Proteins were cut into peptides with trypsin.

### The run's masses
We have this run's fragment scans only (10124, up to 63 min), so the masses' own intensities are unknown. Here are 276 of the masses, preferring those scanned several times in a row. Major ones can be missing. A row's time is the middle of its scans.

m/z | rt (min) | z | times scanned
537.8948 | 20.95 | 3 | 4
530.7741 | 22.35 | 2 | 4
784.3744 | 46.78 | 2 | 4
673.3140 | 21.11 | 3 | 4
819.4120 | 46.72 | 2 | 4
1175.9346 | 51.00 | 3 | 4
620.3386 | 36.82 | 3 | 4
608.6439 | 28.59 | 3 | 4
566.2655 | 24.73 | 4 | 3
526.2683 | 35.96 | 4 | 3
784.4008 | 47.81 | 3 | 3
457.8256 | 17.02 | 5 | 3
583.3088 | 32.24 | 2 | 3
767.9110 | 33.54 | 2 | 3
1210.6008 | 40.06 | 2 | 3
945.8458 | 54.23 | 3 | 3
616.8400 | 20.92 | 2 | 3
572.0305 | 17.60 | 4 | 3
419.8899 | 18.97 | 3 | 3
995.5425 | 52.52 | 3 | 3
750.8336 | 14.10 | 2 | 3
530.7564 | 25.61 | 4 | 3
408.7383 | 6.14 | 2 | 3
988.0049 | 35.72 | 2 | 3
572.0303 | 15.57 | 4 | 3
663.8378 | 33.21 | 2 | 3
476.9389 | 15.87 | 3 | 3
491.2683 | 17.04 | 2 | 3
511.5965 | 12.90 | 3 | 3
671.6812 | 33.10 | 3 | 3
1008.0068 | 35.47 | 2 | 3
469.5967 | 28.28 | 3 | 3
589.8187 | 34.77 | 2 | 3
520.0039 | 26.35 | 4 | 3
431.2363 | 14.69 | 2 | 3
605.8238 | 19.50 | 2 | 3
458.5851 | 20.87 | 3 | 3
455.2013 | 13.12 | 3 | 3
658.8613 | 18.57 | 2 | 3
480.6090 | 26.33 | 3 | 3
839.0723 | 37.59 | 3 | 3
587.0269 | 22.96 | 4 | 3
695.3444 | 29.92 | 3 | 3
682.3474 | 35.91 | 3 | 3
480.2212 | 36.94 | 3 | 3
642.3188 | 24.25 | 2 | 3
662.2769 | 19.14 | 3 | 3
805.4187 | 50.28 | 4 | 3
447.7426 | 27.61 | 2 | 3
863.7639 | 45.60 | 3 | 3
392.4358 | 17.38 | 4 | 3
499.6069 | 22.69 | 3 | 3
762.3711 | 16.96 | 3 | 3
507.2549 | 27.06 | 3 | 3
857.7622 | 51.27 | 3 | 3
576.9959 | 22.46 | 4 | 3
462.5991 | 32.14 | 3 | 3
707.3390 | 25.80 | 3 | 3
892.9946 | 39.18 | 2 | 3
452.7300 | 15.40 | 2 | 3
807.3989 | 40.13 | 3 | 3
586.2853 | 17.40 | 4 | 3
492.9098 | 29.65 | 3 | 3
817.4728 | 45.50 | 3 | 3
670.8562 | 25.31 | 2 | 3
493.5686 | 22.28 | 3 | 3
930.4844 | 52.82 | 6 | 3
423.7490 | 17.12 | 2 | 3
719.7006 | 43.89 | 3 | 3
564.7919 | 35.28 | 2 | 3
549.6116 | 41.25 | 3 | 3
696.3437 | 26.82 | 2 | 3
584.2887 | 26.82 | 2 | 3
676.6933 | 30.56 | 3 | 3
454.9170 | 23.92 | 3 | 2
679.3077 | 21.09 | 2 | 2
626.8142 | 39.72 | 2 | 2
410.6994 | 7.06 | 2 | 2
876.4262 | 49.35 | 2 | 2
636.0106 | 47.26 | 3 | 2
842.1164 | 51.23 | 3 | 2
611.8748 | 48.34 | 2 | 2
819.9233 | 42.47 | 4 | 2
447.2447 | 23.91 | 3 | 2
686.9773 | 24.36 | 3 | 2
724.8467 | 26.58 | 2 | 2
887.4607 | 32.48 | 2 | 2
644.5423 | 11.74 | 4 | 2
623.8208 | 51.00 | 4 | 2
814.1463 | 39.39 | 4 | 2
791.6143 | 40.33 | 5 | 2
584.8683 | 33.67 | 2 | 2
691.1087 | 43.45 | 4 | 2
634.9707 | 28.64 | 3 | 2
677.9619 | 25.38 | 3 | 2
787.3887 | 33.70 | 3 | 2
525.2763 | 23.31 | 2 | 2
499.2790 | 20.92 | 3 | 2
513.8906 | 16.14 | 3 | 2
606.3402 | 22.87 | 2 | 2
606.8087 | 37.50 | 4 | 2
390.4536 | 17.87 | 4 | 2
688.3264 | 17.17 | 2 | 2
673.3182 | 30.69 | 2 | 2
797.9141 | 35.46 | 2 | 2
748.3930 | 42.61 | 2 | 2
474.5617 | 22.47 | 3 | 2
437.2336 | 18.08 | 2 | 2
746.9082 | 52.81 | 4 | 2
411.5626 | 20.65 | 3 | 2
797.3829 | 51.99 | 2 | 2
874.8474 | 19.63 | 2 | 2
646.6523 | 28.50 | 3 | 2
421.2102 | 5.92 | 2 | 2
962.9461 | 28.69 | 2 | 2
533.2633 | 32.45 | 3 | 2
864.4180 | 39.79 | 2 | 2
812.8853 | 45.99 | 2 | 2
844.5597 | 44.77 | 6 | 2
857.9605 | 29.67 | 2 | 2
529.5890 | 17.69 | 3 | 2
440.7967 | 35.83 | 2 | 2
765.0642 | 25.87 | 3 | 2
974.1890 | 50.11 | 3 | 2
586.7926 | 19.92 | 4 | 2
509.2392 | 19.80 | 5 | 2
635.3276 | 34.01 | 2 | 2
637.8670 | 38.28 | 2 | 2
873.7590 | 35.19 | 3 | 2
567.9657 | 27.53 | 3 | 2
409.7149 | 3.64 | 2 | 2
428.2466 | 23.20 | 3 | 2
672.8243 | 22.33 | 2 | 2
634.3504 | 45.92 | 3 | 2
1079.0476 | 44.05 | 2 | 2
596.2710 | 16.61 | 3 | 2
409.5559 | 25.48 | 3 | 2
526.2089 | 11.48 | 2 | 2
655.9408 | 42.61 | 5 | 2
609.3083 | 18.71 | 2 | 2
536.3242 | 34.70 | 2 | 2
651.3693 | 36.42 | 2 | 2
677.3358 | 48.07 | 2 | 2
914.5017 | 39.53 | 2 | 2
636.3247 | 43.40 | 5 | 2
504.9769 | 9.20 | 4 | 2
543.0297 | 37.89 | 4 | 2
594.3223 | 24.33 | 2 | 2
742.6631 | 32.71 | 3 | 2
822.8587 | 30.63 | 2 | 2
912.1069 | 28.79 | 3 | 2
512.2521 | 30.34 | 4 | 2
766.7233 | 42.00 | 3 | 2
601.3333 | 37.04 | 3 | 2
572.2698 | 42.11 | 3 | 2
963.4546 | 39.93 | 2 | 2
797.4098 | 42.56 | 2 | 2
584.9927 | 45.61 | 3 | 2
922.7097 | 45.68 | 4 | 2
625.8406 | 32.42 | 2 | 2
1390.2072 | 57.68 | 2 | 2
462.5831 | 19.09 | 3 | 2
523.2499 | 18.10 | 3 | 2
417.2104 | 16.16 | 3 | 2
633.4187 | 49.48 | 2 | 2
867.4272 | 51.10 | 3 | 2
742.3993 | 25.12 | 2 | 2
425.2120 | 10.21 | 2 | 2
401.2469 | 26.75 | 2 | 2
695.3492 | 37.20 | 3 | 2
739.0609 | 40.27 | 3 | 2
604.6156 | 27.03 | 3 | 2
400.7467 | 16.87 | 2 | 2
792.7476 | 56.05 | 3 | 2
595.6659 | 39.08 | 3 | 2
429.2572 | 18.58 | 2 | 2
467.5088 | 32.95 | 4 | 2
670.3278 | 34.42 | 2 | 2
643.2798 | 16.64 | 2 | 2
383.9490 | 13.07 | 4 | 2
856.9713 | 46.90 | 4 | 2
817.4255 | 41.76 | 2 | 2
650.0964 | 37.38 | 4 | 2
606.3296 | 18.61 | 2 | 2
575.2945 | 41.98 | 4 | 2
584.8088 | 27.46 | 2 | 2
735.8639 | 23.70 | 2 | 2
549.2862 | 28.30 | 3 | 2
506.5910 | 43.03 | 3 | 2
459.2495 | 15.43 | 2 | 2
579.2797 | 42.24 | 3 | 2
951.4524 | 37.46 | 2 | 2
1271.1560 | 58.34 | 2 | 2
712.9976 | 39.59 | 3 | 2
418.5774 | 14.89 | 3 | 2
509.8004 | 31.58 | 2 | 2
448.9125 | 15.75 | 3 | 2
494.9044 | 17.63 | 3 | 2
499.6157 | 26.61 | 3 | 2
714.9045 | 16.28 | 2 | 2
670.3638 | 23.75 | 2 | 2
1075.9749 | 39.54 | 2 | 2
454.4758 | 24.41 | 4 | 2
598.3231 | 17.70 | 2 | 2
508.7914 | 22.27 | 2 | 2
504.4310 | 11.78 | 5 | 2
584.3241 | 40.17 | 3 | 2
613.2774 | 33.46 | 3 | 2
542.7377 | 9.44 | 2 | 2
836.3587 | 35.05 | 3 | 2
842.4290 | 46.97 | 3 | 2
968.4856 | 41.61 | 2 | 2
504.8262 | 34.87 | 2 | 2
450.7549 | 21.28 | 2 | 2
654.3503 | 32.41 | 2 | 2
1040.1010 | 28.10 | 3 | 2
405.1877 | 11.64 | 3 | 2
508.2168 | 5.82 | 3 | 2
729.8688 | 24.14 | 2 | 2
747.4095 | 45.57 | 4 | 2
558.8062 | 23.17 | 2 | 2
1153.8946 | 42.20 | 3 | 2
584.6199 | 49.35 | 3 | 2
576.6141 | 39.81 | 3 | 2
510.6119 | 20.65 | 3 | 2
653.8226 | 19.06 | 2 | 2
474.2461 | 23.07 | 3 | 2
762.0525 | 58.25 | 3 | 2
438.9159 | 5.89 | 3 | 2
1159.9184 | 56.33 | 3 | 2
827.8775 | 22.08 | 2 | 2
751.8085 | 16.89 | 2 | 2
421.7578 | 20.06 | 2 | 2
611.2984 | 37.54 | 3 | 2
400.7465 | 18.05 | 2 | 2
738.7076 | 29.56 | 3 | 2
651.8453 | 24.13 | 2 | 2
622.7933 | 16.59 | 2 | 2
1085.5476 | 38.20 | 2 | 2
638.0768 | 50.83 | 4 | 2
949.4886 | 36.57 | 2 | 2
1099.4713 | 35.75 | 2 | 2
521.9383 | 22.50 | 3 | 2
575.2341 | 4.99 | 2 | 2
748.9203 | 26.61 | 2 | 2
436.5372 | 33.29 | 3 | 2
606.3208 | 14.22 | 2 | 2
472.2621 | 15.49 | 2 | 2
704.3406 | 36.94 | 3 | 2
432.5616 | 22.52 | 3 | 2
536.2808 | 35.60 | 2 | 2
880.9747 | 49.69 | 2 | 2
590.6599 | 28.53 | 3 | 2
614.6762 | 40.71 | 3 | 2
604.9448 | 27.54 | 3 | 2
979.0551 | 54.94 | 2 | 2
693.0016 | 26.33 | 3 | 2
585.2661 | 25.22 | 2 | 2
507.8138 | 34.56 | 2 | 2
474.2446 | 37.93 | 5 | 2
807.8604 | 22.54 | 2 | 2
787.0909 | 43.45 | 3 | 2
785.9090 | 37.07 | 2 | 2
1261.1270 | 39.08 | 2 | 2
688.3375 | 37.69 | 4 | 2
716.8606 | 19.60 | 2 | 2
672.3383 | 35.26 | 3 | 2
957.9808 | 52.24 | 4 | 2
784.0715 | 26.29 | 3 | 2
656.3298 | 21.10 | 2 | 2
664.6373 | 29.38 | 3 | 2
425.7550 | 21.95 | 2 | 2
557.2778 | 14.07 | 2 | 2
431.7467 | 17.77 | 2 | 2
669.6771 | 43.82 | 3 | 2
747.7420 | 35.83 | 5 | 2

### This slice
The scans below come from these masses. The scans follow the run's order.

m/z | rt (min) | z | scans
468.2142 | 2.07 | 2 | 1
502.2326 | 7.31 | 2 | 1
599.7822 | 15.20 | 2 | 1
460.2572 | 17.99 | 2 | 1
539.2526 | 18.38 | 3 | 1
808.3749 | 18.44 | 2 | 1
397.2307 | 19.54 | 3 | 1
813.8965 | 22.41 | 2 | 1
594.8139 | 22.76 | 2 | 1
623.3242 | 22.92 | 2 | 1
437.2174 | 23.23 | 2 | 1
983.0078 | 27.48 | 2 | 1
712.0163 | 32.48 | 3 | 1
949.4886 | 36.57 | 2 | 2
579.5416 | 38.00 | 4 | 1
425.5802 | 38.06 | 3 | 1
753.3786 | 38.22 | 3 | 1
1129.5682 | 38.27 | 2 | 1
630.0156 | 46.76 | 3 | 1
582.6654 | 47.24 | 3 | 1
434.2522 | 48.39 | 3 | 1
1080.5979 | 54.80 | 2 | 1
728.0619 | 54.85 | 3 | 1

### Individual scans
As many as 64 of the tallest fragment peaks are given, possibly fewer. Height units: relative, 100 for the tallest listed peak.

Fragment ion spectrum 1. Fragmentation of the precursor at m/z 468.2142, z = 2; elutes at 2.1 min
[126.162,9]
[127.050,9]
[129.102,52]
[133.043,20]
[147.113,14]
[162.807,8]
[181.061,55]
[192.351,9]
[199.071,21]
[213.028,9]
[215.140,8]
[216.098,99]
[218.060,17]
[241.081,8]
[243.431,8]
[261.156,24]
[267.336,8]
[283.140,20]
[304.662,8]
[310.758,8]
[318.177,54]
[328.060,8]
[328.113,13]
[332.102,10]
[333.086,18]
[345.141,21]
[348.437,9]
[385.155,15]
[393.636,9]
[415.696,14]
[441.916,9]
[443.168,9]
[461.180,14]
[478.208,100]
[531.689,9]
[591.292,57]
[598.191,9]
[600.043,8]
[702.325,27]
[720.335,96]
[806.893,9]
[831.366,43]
Suggested sequence: SQELC(cam)GNK, very strong, 99%
Marked peaks: {"y1-H2O": 129.102, "Imm-C(cam)": 133.043, "y1": 147.113, "b2-NH3": 199.071, "b2": 216.098, "internal C(cam)G": 218.060, "y2": 261.156, "y3": 318.177, "b3-NH3": 328.113, "internal C(cam)GN": 332.102, "b3": 345.141, "y7-H2O++": 415.696, "y4-NH3": 461.180, "y4": 478.208, "y5": 591.292, "y6-H2O": 702.325, "y6": 720.335, "y7-NH3": 831.366}

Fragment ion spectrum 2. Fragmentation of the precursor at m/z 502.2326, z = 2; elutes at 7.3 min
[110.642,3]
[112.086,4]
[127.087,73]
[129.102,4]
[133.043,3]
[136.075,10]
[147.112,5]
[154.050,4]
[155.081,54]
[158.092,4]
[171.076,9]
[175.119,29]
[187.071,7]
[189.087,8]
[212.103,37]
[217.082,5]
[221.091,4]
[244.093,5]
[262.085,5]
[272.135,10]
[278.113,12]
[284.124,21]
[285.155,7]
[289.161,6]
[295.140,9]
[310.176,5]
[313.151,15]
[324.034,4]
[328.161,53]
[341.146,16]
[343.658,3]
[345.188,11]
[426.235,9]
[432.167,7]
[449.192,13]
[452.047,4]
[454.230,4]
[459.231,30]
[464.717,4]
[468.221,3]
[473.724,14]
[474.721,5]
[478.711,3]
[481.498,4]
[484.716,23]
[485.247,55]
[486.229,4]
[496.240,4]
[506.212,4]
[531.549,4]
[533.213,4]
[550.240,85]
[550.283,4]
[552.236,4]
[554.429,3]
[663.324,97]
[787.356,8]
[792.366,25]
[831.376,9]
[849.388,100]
Suggested sequence: GPGEITC(cam)NR, very strong, 99%
Marked peaks: {"Imm-R-NH3": 112.086, "a2": 127.087, "Imm-C(cam)": 133.043, "b2": 155.081, "y1-NH3": 158.092, "y1": 175.119, "internal GE": 187.071, "b3": 212.103, "internal TC(cam)": 262.085, "y2-NH3": 272.135, "internal PGE": 284.124, "y2": 289.161, "a4": 313.151, "b4": 341.146, "a5": 426.235, "y3-NH3": 432.167, "y3": 449.192, "b5": 454.230, "y8-H2O++": 464.717, "y8++": 473.724, "y4-NH3": 533.213, "y4": 550.240, "y5": 663.324, "y6": 792.366, "y7-H2O": 831.376, "y7": 849.388}

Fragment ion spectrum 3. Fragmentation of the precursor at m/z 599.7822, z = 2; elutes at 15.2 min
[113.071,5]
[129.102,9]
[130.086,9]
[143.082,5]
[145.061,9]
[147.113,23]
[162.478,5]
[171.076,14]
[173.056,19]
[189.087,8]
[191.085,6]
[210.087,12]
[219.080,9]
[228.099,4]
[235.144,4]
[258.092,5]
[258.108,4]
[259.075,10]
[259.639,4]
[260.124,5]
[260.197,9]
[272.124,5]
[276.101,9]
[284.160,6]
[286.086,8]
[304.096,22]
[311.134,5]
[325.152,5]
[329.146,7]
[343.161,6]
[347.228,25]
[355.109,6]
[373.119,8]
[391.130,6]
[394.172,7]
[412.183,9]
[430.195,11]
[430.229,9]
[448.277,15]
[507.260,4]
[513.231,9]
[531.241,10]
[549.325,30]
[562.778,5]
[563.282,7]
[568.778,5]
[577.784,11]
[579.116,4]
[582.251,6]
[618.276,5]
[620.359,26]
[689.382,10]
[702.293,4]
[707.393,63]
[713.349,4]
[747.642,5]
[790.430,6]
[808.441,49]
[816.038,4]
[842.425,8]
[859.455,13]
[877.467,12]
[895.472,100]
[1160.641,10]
Suggested sequence: DGMSTSATTSLK, very strong, 99%
Marked peaks: {"y1-H2O": 129.102, "y1-NH3": 130.086, "a2": 145.061, "y1": 147.113, "internal ST-H2O": 171.076, "b2": 173.056, "internal ST": 189.087, "internal MS-CO": 191.085, "internal MS": 219.080, "internal TSA": 260.124, "y2": 260.197, "a3": 276.101, "b3-H2O": 286.086, "b3": 304.096, "y3": 347.228, "b4-H2O": 373.119, "b4": 391.130, "y4": 448.277, "y5": 549.325, "y6": 620.359, "y7-H2O": 689.382, "y7": 707.393, "y8-H2O": 790.430, "y8": 808.441, "y9-H2O": 877.467, "y9": 895.472}

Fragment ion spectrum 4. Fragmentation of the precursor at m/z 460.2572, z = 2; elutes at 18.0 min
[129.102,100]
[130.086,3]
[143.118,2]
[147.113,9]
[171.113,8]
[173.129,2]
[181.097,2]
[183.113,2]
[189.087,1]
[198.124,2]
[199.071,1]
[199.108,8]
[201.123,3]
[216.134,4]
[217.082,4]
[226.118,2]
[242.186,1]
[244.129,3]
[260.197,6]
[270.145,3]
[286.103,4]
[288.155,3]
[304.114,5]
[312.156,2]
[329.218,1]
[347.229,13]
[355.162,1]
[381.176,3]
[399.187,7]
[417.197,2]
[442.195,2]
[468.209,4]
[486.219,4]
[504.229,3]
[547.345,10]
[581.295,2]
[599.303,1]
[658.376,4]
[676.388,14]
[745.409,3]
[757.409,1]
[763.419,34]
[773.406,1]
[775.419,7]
Suggested sequence: (cam)-VSESLSLK, strong, 85%; else anything else, very weak, 15%
Marked peaks: {"a1": 129.102, "y1-NH3": 130.086, "y1": 147.113, "internal SL-CO": 173.129, "internal SL-H2O": 183.113, "internal SE-CO": 189.087, "internal SE-H2O": 199.071, "internal SL": 201.123, "a2": 216.134, "internal SE": 217.082, "b2-H2O": 226.118, "y2-H2O": 242.186, "b2": 244.129, "y2": 260.197, "internal SLS-H2O": 270.145, "internal SES-H2O": 286.103, "internal SLS": 288.155, "internal SES": 304.114, "y3-H2O": 329.218, "y3": 347.229, "b3-H2O": 355.162, "internal SESL": 417.197, "b4-H2O": 442.195, "y5": 547.345, "y6-H2O": 658.376, "y6": 676.388, "y7-H2O": 745.409, "y7": 763.419, "b7": 773.406}

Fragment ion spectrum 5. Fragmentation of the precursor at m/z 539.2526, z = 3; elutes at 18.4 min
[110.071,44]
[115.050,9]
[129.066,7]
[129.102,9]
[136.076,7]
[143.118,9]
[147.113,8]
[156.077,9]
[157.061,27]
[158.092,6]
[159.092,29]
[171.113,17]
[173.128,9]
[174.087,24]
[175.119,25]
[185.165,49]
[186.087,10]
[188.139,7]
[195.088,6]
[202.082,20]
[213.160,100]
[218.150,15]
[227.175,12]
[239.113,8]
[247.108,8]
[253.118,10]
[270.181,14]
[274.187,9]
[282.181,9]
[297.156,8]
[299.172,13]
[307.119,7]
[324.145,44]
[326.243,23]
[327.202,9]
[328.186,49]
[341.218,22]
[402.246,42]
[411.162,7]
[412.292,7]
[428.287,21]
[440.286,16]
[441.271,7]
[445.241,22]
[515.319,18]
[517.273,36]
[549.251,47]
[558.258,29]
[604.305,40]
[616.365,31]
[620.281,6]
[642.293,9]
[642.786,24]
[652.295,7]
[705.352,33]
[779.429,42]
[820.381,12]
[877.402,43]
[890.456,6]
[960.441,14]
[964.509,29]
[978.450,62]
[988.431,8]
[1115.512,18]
Suggested sequence: NSLWHTGDTSDQVR, very strong, 99%
Marked peaks: {"Imm-H": 110.071, "y1-NH3": 158.092, "Imm-W": 159.092, "a2": 174.087, "y1": 175.119, "b2": 202.082, "internal HT": 239.113, "y2": 274.187, "b3-H2O": 297.156, "internal WH": 324.145, "y3": 402.246, "internal HTGD": 411.162, "y4": 517.273, "y10-H2O++": 549.251, "y10++": 558.258, "y5": 604.305, "y11-H2O++": 642.293, "y11-NH3++": 642.786, "y6": 705.352, "y7": 820.381, "y8": 877.402, "y9-H2O": 960.441, "y9": 978.450, "y10": 1115.512}

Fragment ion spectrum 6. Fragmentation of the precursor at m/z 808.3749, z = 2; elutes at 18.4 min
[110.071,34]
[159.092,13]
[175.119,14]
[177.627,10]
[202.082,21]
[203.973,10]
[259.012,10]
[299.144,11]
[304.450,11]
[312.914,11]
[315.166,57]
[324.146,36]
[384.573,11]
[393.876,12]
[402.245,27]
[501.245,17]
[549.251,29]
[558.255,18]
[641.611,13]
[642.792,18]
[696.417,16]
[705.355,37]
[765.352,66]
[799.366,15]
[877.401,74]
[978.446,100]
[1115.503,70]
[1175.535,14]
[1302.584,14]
The same neutral mass as scan 5, at another charge and at about the same time. The peaks in common include that scan's b2, y1, y3, y6, y8, y9, y10 and y10++.
Suggested sequence: NSLWHTGDTSDQVR, very strong, 99%
Marked peaks: {"Imm-H": 110.071, "Imm-W": 159.092, "y1": 175.119, "b2": 202.082, "b3": 315.166, "internal WH": 324.146, "y3": 402.245, "b4": 501.245, "y10-H2O++": 549.251, "y10++": 558.255, "y6": 705.355, "p-H2O++": 799.366, "y8": 877.401, "y9": 978.446, "y10": 1115.503}

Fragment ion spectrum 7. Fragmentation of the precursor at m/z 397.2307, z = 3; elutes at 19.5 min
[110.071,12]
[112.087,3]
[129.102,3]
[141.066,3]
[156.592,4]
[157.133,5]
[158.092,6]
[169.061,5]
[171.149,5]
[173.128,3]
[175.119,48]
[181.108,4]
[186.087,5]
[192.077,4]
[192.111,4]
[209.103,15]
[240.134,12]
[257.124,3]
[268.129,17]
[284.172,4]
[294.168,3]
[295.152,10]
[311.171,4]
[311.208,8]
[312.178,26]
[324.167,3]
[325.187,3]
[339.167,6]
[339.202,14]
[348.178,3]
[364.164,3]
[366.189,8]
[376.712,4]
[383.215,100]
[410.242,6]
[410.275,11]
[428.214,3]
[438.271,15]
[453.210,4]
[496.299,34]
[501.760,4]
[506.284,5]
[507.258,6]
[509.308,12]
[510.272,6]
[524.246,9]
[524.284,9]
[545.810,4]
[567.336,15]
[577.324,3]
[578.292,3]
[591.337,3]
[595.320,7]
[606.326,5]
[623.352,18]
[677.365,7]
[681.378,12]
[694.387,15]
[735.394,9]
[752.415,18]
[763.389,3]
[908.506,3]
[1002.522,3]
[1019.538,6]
Suggested sequence: VVT(-h2o)GVANALAHR, strong, 85%; else anything else, very weak, 15%
Marked peaks: {"Imm-H": 110.071, "Imm-R-NH3": 112.087, "internal T(-h2o)G": 141.066, "y2++": 156.592, "y1-NH3": 158.092, "a2": 171.149, "y1": 175.119, "internal AH-CO": 181.108, "internal AN": 186.087, "y3++": 192.111, "internal AH": 209.103, "internal VT(-h2o)G": 240.134, "internal ANA": 257.124, "y5++": 284.172, "y2-H2O": 294.168, "y2-NH3": 295.152, "internal T(-h2o)GVA": 311.171, "a4": 311.208, "y2": 312.178, "b4": 339.202, "y3-NH3": 366.189, "y7++": 376.712, "y3": 383.215, "a5": 410.275, "b5": 438.271, "y4": 496.299, "b6": 509.308, "y11++": 545.810, "y5": 567.336, "b7-NH3": 606.326, "b7": 623.352, "b8-NH3": 677.365, "y6": 681.378, "b8": 694.387, "y7-NH3": 735.394, "y7": 752.415, "y9": 908.506}

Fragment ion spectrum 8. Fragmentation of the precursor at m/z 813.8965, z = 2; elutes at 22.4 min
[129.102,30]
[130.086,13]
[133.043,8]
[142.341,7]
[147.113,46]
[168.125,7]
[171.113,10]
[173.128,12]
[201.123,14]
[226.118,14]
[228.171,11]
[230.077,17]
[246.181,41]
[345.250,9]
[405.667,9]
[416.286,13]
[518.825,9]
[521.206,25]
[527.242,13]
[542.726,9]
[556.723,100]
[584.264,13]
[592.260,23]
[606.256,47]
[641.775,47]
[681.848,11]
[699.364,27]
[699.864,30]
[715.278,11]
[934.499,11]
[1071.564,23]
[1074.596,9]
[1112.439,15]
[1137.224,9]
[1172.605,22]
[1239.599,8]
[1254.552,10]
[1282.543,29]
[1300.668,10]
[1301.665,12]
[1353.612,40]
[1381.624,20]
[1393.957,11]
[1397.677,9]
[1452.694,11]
Suggested sequence: not identified

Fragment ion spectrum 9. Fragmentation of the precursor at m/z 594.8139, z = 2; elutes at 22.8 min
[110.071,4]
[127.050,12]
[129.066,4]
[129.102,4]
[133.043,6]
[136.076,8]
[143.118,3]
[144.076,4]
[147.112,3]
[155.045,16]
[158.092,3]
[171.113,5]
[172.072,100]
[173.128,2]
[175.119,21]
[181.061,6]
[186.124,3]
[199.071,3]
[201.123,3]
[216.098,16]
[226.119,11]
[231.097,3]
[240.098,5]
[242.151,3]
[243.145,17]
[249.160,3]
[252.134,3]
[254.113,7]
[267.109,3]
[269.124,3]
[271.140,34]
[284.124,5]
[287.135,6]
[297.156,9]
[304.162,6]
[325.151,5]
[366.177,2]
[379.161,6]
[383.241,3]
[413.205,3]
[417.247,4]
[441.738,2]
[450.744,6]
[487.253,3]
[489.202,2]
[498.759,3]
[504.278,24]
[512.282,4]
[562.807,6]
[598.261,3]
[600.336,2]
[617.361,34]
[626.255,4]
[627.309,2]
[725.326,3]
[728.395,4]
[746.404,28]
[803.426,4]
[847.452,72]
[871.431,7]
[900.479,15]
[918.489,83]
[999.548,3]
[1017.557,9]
Suggested sequence: GNVATEISIER, very strong, 99%
Marked peaks: {"internal VA-CO": 143.118, "a2": 144.076, "b2-NH3": 155.045, "y1-NH3": 158.092, "internal VA": 171.113, "b2": 172.072, "internal IS-CO": 173.128, "y1": 175.119, "internal IS": 201.123, "internal TE": 231.097, "a3": 243.145, "b3-NH3": 254.113, "b3": 271.140, "y2-NH3": 287.135, "y2": 304.162, "b4-NH3": 325.151, "y3": 417.247, "y8-H2O++": 450.744, "y4-NH3": 487.253, "y4": 504.278, "y5-NH3": 600.336, "y5": 617.361, "y6-H2O": 728.395, "y6": 746.404, "y7": 847.452, "y8-H2O": 900.479, "y8": 918.489, "y9-H2O": 999.548, "y9": 1017.557}

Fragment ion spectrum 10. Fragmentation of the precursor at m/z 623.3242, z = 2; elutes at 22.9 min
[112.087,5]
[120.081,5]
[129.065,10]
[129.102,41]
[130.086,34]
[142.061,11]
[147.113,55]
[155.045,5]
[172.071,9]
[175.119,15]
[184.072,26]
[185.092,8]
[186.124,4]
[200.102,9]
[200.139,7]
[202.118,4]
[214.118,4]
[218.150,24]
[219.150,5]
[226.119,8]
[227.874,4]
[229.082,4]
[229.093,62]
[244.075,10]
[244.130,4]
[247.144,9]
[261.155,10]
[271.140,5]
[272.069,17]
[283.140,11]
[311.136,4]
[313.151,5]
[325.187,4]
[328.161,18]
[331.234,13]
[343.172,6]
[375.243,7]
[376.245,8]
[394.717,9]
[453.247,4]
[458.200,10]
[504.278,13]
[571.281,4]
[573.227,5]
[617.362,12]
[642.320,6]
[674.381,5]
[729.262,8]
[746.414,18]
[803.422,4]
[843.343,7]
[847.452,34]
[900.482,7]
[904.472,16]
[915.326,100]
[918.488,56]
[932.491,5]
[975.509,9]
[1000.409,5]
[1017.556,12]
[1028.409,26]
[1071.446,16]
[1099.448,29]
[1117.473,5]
Suggested sequence: (cam)-GNVATEISIER, weak, 40%; else anything else, weak, 60%
Marked peaks: {"Imm-R-NH3": 112.087, "y1": 175.119, "b2": 229.093, "b3-NH3": 311.136, "b3": 328.161, "y4": 504.278, "y5": 617.362, "y7": 847.452, "y8-H2O": 900.482, "y8": 918.488, "y9": 1017.556}

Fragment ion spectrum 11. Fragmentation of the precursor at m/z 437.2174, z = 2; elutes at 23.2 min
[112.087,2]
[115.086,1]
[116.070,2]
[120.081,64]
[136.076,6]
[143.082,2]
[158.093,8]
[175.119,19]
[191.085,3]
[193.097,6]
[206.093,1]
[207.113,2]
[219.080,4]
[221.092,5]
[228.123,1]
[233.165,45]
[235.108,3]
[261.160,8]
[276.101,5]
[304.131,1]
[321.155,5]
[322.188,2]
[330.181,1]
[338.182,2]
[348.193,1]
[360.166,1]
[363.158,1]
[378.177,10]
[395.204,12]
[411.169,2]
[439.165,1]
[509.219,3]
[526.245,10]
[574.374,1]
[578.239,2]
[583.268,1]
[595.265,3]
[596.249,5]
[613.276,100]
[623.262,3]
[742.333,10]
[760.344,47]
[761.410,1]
Suggested sequence: IFSMGYR, very strong, 99%
Marked peaks: {"Imm-R-NH3": 112.087, "Imm-F": 120.081, "Imm-Y": 136.076, "y1-NH3": 158.093, "y1": 175.119, "internal SM-CO": 191.085, "internal GY-CO": 193.097, "internal FS-CO": 207.113, "internal SM": 219.080, "internal GY": 221.092, "a2": 233.165, "internal FS": 235.108, "b2": 261.160, "internal SMG": 276.101, "y2-NH3": 321.155, "b3-H2O": 330.181, "y2": 338.182, "b3": 348.193, "y3-NH3": 378.177, "y3": 395.204, "internal SMGY": 439.165, "y4-NH3": 509.219, "y4": 526.245, "y5-H2O": 595.265, "y5-NH3": 596.249, "y5": 613.276, "y6-H2O": 742.333, "y6": 760.344}

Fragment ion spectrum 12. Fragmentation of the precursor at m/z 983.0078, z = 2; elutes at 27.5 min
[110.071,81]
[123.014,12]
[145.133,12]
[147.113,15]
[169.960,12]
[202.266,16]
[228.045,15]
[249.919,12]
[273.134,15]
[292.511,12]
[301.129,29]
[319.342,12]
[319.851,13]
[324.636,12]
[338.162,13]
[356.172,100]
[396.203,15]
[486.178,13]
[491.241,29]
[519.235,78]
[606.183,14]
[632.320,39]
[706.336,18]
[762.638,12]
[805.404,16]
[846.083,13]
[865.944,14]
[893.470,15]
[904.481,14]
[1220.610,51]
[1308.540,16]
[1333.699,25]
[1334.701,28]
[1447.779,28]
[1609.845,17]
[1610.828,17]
Suggested sequence: FAHYIITSQVVNSADTAK, strong, 90%
Marked peaks: {"Imm-H": 110.071, "y1": 147.113, "internal HY-CO": 273.134, "internal HY": 301.129, "b3-H2O": 338.162, "b3": 356.172, "a4": 491.241, "b4": 519.235, "b5": 632.320, "y7": 706.336, "y8": 805.404, "y9": 904.481, "y12": 1220.610, "y13": 1333.699, "y13 13C": 1334.701, "y15": 1609.845}

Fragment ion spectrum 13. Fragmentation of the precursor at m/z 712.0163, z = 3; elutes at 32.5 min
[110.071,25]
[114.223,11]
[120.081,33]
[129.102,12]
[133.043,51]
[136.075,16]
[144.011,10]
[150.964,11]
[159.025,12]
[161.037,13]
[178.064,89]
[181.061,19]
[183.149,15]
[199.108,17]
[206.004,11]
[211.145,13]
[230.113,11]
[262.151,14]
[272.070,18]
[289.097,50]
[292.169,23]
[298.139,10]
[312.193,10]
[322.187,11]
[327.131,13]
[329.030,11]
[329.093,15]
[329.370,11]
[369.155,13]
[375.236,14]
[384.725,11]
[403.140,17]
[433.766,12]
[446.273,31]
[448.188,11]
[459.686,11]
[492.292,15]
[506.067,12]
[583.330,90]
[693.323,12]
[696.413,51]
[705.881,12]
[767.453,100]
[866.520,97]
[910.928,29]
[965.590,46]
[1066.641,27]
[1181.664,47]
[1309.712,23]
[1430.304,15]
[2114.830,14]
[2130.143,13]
Suggested sequence: C(cam)QGGFSSTQDTVVALHALSR, very strong, 99%
Marked peaks: {"Imm-H": 110.071, "Imm-F": 120.081, "a1": 133.043, "internal TQ": 230.113, "y2": 262.151, "b2-NH3": 272.070, "b2": 289.097, "y5++": 292.169, "internal ALH": 322.187, "b3-NH3": 329.093, "y3": 375.236, "b4": 403.140, "y8++": 433.766, "y4": 446.273, "y5": 583.330, "y6": 696.413, "y13++": 705.881, "y7": 767.453, "y8": 866.520, "y9": 965.590, "y10": 1066.641, "y11": 1181.664, "y12": 1309.712}

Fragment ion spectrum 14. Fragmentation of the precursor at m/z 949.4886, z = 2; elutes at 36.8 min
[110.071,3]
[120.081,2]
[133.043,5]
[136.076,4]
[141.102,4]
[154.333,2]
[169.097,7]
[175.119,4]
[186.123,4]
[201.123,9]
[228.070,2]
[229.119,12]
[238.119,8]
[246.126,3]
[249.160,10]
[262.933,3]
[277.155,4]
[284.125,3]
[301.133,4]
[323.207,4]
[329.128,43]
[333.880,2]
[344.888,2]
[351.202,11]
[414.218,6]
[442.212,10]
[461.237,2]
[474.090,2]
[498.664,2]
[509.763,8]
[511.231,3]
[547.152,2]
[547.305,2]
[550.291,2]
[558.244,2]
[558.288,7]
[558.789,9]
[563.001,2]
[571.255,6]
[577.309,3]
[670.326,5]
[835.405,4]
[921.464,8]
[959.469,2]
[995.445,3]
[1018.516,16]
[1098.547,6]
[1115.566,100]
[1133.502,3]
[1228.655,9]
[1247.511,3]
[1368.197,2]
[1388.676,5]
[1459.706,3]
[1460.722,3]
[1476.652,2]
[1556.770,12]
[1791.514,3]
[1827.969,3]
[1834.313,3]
Suggested sequence: EVIPAC(cam)LPPPNYMVAAR, very strong, 99%
Marked peaks: {"Imm-C(cam)": 133.043, "Imm-Y": 136.076, "internal PA-CO": 141.102, "internal PA": 169.097, "y1": 175.119, "a2": 201.123, "b2": 229.119, "internal PAC(cam)": 329.128, "internal IPAC(cam)": 442.212, "y8++": 461.237, "y9++": 509.763, "y5": 547.305, "y10++": 558.288, "y10++ 13C": 558.789, "b6": 670.326, "y8": 921.464, "y9": 1018.516, "y10-NH3": 1098.547, "y10": 1115.566, "y11": 1228.655, "y12": 1388.676, "y13": 1459.706, "y13 13C": 1460.722, "y14": 1556.770}

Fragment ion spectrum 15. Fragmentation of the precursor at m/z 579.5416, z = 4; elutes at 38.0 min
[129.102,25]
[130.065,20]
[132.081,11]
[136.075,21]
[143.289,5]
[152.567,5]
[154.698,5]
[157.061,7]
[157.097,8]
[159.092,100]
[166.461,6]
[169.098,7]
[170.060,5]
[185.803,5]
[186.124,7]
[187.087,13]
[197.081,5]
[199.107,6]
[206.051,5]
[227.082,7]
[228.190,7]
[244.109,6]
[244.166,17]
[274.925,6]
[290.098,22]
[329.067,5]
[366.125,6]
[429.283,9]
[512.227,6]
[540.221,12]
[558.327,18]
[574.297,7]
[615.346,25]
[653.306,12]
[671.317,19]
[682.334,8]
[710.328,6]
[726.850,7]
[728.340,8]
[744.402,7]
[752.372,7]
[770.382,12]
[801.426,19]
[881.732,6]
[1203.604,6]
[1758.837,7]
Suggested sequence: EGAHYLVWGVSSDLWGEK(cam)PK, very weak, 35%; else anything else, moderate, 65%
Marked peaks: {"y1-H2O": 129.102, "Imm-Y": 136.075, "internal GV": 157.097, "Imm-W": 159.092, "internal WG": 244.109, "y2": 244.166, "internal SSD": 290.098, "y3": 429.283, "b5-H2O": 540.221, "y4": 558.327, "y5": 615.346, "b6-H2O": 653.306, "b6": 671.317, "b7-H2O": 752.372, "b7": 770.382, "y6": 801.426, "y10": 1203.604}

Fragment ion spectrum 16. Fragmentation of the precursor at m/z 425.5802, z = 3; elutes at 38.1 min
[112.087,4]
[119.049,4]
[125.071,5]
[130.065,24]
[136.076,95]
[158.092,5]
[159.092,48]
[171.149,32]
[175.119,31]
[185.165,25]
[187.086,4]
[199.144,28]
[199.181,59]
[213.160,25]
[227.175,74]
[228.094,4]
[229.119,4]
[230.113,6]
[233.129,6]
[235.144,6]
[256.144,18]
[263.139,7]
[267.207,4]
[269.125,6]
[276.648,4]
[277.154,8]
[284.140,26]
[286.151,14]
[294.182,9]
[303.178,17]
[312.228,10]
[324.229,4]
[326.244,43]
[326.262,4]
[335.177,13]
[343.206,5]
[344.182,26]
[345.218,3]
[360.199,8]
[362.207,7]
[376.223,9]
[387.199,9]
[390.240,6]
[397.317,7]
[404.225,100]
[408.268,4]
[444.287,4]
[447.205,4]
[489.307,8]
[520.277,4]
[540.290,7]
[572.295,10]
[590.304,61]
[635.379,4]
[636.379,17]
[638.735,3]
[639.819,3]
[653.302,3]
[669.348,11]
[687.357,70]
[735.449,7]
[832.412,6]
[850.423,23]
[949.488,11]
Suggested sequence: LLVVYPWTQR, very strong, 99%
Marked peaks: {"Imm-R-NH3": 112.087, "Imm-Y": 136.076, "y1-NH3": 158.092, "Imm-W": 159.092, "internal VV-CO": 171.149, "y1": 175.119, "internal LV-CO": 185.165, "internal VV": 199.144, "a2": 199.181, "internal LV": 213.160, "b2": 227.175, "internal TQ": 230.113, "internal VY-CO": 235.144, "internal PW-CO": 256.144, "internal VY": 263.139, "internal PW": 284.140, "y2-NH3": 286.151, "y2": 303.178, "internal LVV": 312.228, "b3": 326.244, "y5-H2O++": 335.177, "y5++": 344.182, "internal VVY": 362.207, "y3-NH3": 387.199, "y3": 404.225, "internal YPW": 447.205, "y4-H2O": 572.295, "y4": 590.304, "y5-H2O": 669.348, "y5": 687.357, "y6-H2O": 832.412, "y6": 850.423, "y7": 949.488}

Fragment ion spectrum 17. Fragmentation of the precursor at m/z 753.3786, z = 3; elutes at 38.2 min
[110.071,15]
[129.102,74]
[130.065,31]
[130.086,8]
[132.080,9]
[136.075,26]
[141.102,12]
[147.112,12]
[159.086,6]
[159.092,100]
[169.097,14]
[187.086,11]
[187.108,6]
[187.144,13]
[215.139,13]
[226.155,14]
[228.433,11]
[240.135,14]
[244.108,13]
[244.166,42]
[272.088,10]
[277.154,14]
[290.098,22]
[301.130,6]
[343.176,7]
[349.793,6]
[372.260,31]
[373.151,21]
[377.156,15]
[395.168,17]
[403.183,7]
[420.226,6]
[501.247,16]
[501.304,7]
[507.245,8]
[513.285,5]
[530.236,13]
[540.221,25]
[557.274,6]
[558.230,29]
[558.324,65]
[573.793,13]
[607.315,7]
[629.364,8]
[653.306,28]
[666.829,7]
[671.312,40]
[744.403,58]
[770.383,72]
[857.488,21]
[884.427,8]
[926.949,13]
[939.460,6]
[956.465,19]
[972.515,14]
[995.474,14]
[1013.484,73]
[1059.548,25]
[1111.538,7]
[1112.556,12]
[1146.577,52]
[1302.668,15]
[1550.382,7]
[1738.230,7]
Suggested sequence: EGAHYLVWGVSSDLWGEKPK, very strong, 99%
Marked peaks: {"Imm-H": 110.071, "y1-H2O": 129.102, "y1-NH3": 130.086, "Imm-Y": 136.075, "y1": 147.112, "Imm-W": 159.092, "internal VS-H2O": 169.097, "internal VS": 187.108, "y2-H2O": 226.155, "internal WG": 244.108, "y2": 244.166, "internal SSD-H2O": 272.088, "internal YL": 277.154, "internal SSD": 290.098, "internal HY": 301.130, "internal VWG": 343.176, "y3": 372.260, "internal WGE": 373.151, "b4-H2O": 377.156, "b4": 395.168, "internal SSDL": 403.183, "internal WGEK": 501.247, "y4": 501.304, "b9++": 507.245, "internal HYLV": 513.285, "a5": 530.236, "b5-H2O": 540.221, "b5": 558.230, "y5": 558.324, "y10++": 573.793, "b6-H2O": 653.306, "b6": 671.312, "y6": 744.403, "b7": 770.383, "y7": 857.488, "b8": 956.465, "y8": 972.515, "b9-H2O": 995.474, "b9": 1013.484, "y9": 1059.548, "b10": 1112.556, "y10": 1146.577, "y12": 1302.668}

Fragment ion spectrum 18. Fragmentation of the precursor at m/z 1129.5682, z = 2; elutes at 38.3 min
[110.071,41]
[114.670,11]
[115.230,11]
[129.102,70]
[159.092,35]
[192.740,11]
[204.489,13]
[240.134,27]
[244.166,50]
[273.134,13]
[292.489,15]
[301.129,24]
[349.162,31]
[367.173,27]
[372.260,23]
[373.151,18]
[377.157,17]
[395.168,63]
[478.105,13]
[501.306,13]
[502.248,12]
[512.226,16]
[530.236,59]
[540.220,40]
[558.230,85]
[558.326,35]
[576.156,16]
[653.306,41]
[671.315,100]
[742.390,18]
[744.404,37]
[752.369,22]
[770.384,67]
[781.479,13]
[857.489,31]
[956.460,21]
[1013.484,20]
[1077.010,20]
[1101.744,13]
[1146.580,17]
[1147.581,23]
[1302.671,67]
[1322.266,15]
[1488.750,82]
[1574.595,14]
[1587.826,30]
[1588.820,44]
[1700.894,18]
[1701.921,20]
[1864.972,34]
The same neutral mass as scan 17, at another charge and at about the same time. The peaks in common include scan 17's y2, y3, y4, y5, y6, y7, y10 and y12.
Suggested sequence: EGAHYLVWGVSSDLWGEKPK, very strong, 99%
Marked peaks: {"Imm-H": 110.071, "y1-H2O": 129.102, "Imm-W": 159.092, "y2": 244.166, "internal HY-CO": 273.134, "internal HY": 301.129, "a4": 367.173, "y3": 372.260, "internal WGE": 373.151, "b4-H2O": 377.157, "b4": 395.168, "y4": 501.306, "a5": 530.236, "b5-H2O": 540.220, "b5": 558.230, "y5": 558.326, "b6-H2O": 653.306, "b6": 671.315, "a7": 742.390, "y6": 744.404, "b7-H2O": 752.369, "b7": 770.384, "y7": 857.489, "b8": 956.460, "b9": 1013.484, "y10": 1146.580, "y10 13C": 1147.581, "y12": 1302.671, "y13": 1488.750, "y14": 1587.826, "y14 13C": 1588.820, "y15": 1700.894}

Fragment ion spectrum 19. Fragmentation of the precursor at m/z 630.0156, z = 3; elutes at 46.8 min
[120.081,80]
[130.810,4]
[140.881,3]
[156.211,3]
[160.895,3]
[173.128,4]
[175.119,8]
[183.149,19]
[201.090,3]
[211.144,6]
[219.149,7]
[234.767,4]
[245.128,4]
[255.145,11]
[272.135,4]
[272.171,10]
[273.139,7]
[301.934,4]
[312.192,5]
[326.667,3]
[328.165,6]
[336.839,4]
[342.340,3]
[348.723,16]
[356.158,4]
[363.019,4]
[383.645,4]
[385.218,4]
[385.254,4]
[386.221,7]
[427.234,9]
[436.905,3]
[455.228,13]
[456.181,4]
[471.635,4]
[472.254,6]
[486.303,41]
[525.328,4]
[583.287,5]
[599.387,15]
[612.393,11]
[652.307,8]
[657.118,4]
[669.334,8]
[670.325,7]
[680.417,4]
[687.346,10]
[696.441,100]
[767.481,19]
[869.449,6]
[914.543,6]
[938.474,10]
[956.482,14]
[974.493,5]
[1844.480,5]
Suggested sequence: QPFVQSLSSFAPITLPR, very strong, 99%
Marked peaks: {"Imm-F": 120.081, "y1": 175.119, "internal PI-CO": 183.149, "internal PI": 211.144, "internal PF": 245.128, "y2-NH3": 255.145, "y2": 272.171, "internal PIT": 312.192, "y6++": 348.723, "b3-NH3": 356.158, "y3": 385.254, "b4-NH3": 455.228, "b4": 472.254, "y4": 486.303, "b5-NH3": 583.287, "y5": 599.387, "b6-H2O": 669.334, "b6-NH3": 670.325, "b6": 687.346, "y6": 696.441, "y7": 767.481, "b8-H2O": 869.449, "y8": 914.543, "b9-H2O": 956.482, "b9": 974.493}

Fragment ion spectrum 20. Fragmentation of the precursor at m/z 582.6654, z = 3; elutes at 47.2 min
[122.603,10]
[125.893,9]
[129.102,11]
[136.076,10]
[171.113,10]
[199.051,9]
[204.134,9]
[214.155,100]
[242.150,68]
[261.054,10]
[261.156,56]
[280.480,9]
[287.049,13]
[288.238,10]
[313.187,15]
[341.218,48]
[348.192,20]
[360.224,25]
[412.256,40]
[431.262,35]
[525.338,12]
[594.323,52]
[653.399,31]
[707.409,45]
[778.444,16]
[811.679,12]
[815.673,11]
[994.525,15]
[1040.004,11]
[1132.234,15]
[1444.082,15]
Suggested sequence: (cam)-ALVALGAVDTALYAVGGK, moderate, 75%; else anything else, very weak, 25%
Marked peaks: {"y1-H2O": 129.102, "Imm-Y": 136.076, "internal VA": 171.113, "y2": 204.134, "a2": 214.155, "b2": 242.150, "y3": 261.156, "internal ALGA": 313.187, "b3": 341.218, "internal ALY": 348.192, "y4": 360.224, "b4": 412.256, "y5": 431.262, "b5": 525.338, "y6": 594.323, "b7": 653.399, "y7": 707.409, "y8": 778.444, "y10": 994.525}

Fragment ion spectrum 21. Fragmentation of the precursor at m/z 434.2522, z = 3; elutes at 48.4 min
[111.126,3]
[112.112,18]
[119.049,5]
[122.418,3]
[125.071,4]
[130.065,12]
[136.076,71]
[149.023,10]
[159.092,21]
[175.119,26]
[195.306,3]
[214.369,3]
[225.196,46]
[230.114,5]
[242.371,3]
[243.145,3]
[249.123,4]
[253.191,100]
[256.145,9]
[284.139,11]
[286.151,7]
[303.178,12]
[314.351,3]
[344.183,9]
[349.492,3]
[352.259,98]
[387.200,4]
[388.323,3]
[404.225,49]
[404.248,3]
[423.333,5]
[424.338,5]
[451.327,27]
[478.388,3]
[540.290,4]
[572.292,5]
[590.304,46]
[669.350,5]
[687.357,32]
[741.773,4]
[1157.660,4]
Against scan 16, the neutral mass is about 26.02 Da heavier. Recurring here: that scan's y1, y2, y3, y4, y5 and y5++. Moved by the same mass: scan 16's b2 to 253.191, b3 to 352.259.
Suggested sequence: (+26)-LLVVYPWTQR, strong, 90%
Marked peaks: {"a1": 112.112, "Imm-Y": 136.076, "Imm-W": 159.092, "y1": 175.119, "a2": 225.196, "internal TQ": 230.114, "b2": 253.191, "internal PW-CO": 256.145, "internal PW": 284.139, "y2-NH3": 286.151, "y2": 303.178, "y5++": 344.183, "b3": 352.259, "y3-NH3": 387.200, "y3": 404.225, "a4": 423.333, "b4": 451.327, "y4-H2O": 572.292, "y4": 590.304, "y5-H2O": 669.350, "y5": 687.357}

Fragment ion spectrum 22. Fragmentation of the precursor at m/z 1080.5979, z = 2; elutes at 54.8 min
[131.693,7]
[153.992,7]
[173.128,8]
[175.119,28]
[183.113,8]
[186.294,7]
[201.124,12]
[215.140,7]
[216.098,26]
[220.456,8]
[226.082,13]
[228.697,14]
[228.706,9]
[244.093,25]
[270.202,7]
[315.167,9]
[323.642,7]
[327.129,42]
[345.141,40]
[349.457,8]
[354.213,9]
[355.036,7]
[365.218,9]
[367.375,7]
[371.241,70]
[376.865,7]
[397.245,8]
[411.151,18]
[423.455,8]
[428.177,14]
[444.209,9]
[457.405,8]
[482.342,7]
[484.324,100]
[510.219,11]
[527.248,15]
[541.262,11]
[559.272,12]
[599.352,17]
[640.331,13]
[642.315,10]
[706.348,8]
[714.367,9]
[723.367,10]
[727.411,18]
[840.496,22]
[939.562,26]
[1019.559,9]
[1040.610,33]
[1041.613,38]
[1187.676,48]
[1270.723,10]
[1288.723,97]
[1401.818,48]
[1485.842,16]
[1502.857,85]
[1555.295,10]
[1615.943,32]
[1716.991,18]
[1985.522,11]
Suggested sequence: VTNETLTLTFTVLQDIPVR, very strong, 99%
Marked peaks: {"a2": 173.128, "y1": 175.119, "b2-H2O": 183.113, "b2": 201.124, "internal TL": 215.140, "internal TN": 216.098, "internal NE-H2O": 226.082, "internal NE": 244.093, "b3": 315.167, "internal TNE-H2O": 327.129, "internal TNE": 345.141, "y3-NH3": 354.213, "y3": 371.241, "b4": 444.209, "y4": 484.324, "b5-H2O": 527.248, "y5": 599.352, "b6-H2O": 640.331, "y6": 727.411, "y7": 840.496, "y8": 939.562, "y9": 1040.610, "y9 13C": 1041.613, "y10": 1187.676, "y11-H2O": 1270.723, "y11": 1288.723, "y12": 1401.818, "y13-NH3": 1485.842, "y13": 1502.857, "y14": 1615.943, "y15": 1716.991}

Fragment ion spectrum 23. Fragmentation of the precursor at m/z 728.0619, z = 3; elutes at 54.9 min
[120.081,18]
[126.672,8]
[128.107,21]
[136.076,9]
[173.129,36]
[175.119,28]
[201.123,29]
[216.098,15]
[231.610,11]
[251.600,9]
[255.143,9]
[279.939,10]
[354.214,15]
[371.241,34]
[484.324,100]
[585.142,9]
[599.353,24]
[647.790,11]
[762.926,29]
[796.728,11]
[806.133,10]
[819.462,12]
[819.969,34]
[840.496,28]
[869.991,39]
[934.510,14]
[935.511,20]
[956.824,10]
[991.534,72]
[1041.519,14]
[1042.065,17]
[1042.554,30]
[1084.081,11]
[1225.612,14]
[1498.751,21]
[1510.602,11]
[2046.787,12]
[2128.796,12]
Suggested sequence: none found

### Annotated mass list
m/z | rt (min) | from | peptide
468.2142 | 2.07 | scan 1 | SQELC(cam)GNK
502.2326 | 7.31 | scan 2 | GPGEITC(cam)NR
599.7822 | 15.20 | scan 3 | DGMSTSATTSLK
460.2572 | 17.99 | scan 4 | (cam)-VSESLSLK
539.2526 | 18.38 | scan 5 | NSLWHTGDTSDQVR
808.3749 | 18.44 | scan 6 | NSLWHTGDTSDQVR
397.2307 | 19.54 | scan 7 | VVT(-h2o)GVANALAHR
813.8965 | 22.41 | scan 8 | unassigned
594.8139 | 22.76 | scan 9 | GNVATEISIER
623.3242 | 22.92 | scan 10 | (cam)-GNVATEISIER (only a guess)
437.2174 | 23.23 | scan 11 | IFSMGYR
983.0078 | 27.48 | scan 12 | FAHYIITSQVVNSADTAK
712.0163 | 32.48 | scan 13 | C(cam)QGGFSSTQDTVVALHALSR
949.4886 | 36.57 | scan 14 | EVIPAC(cam)LPPPNYMVAAR
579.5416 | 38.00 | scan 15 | EGAHYLVWGVSSDLWGEK(cam)PK (only a guess)
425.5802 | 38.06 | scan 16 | LLVVYPWTQR
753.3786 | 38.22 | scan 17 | EGAHYLVWGVSSDLWGEKPK
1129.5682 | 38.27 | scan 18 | EGAHYLVWGVSSDLWGEKPK
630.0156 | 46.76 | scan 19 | QPFVQSLSSFAPITLPR
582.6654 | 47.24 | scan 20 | (cam)-ALVALGAVDTALYAVGGK (uncertain)
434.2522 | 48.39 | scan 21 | (+26)-LLVVYPWTQR
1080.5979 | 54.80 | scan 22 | VTNETLTLTFTVLQDIPVR
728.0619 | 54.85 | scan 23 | unassigned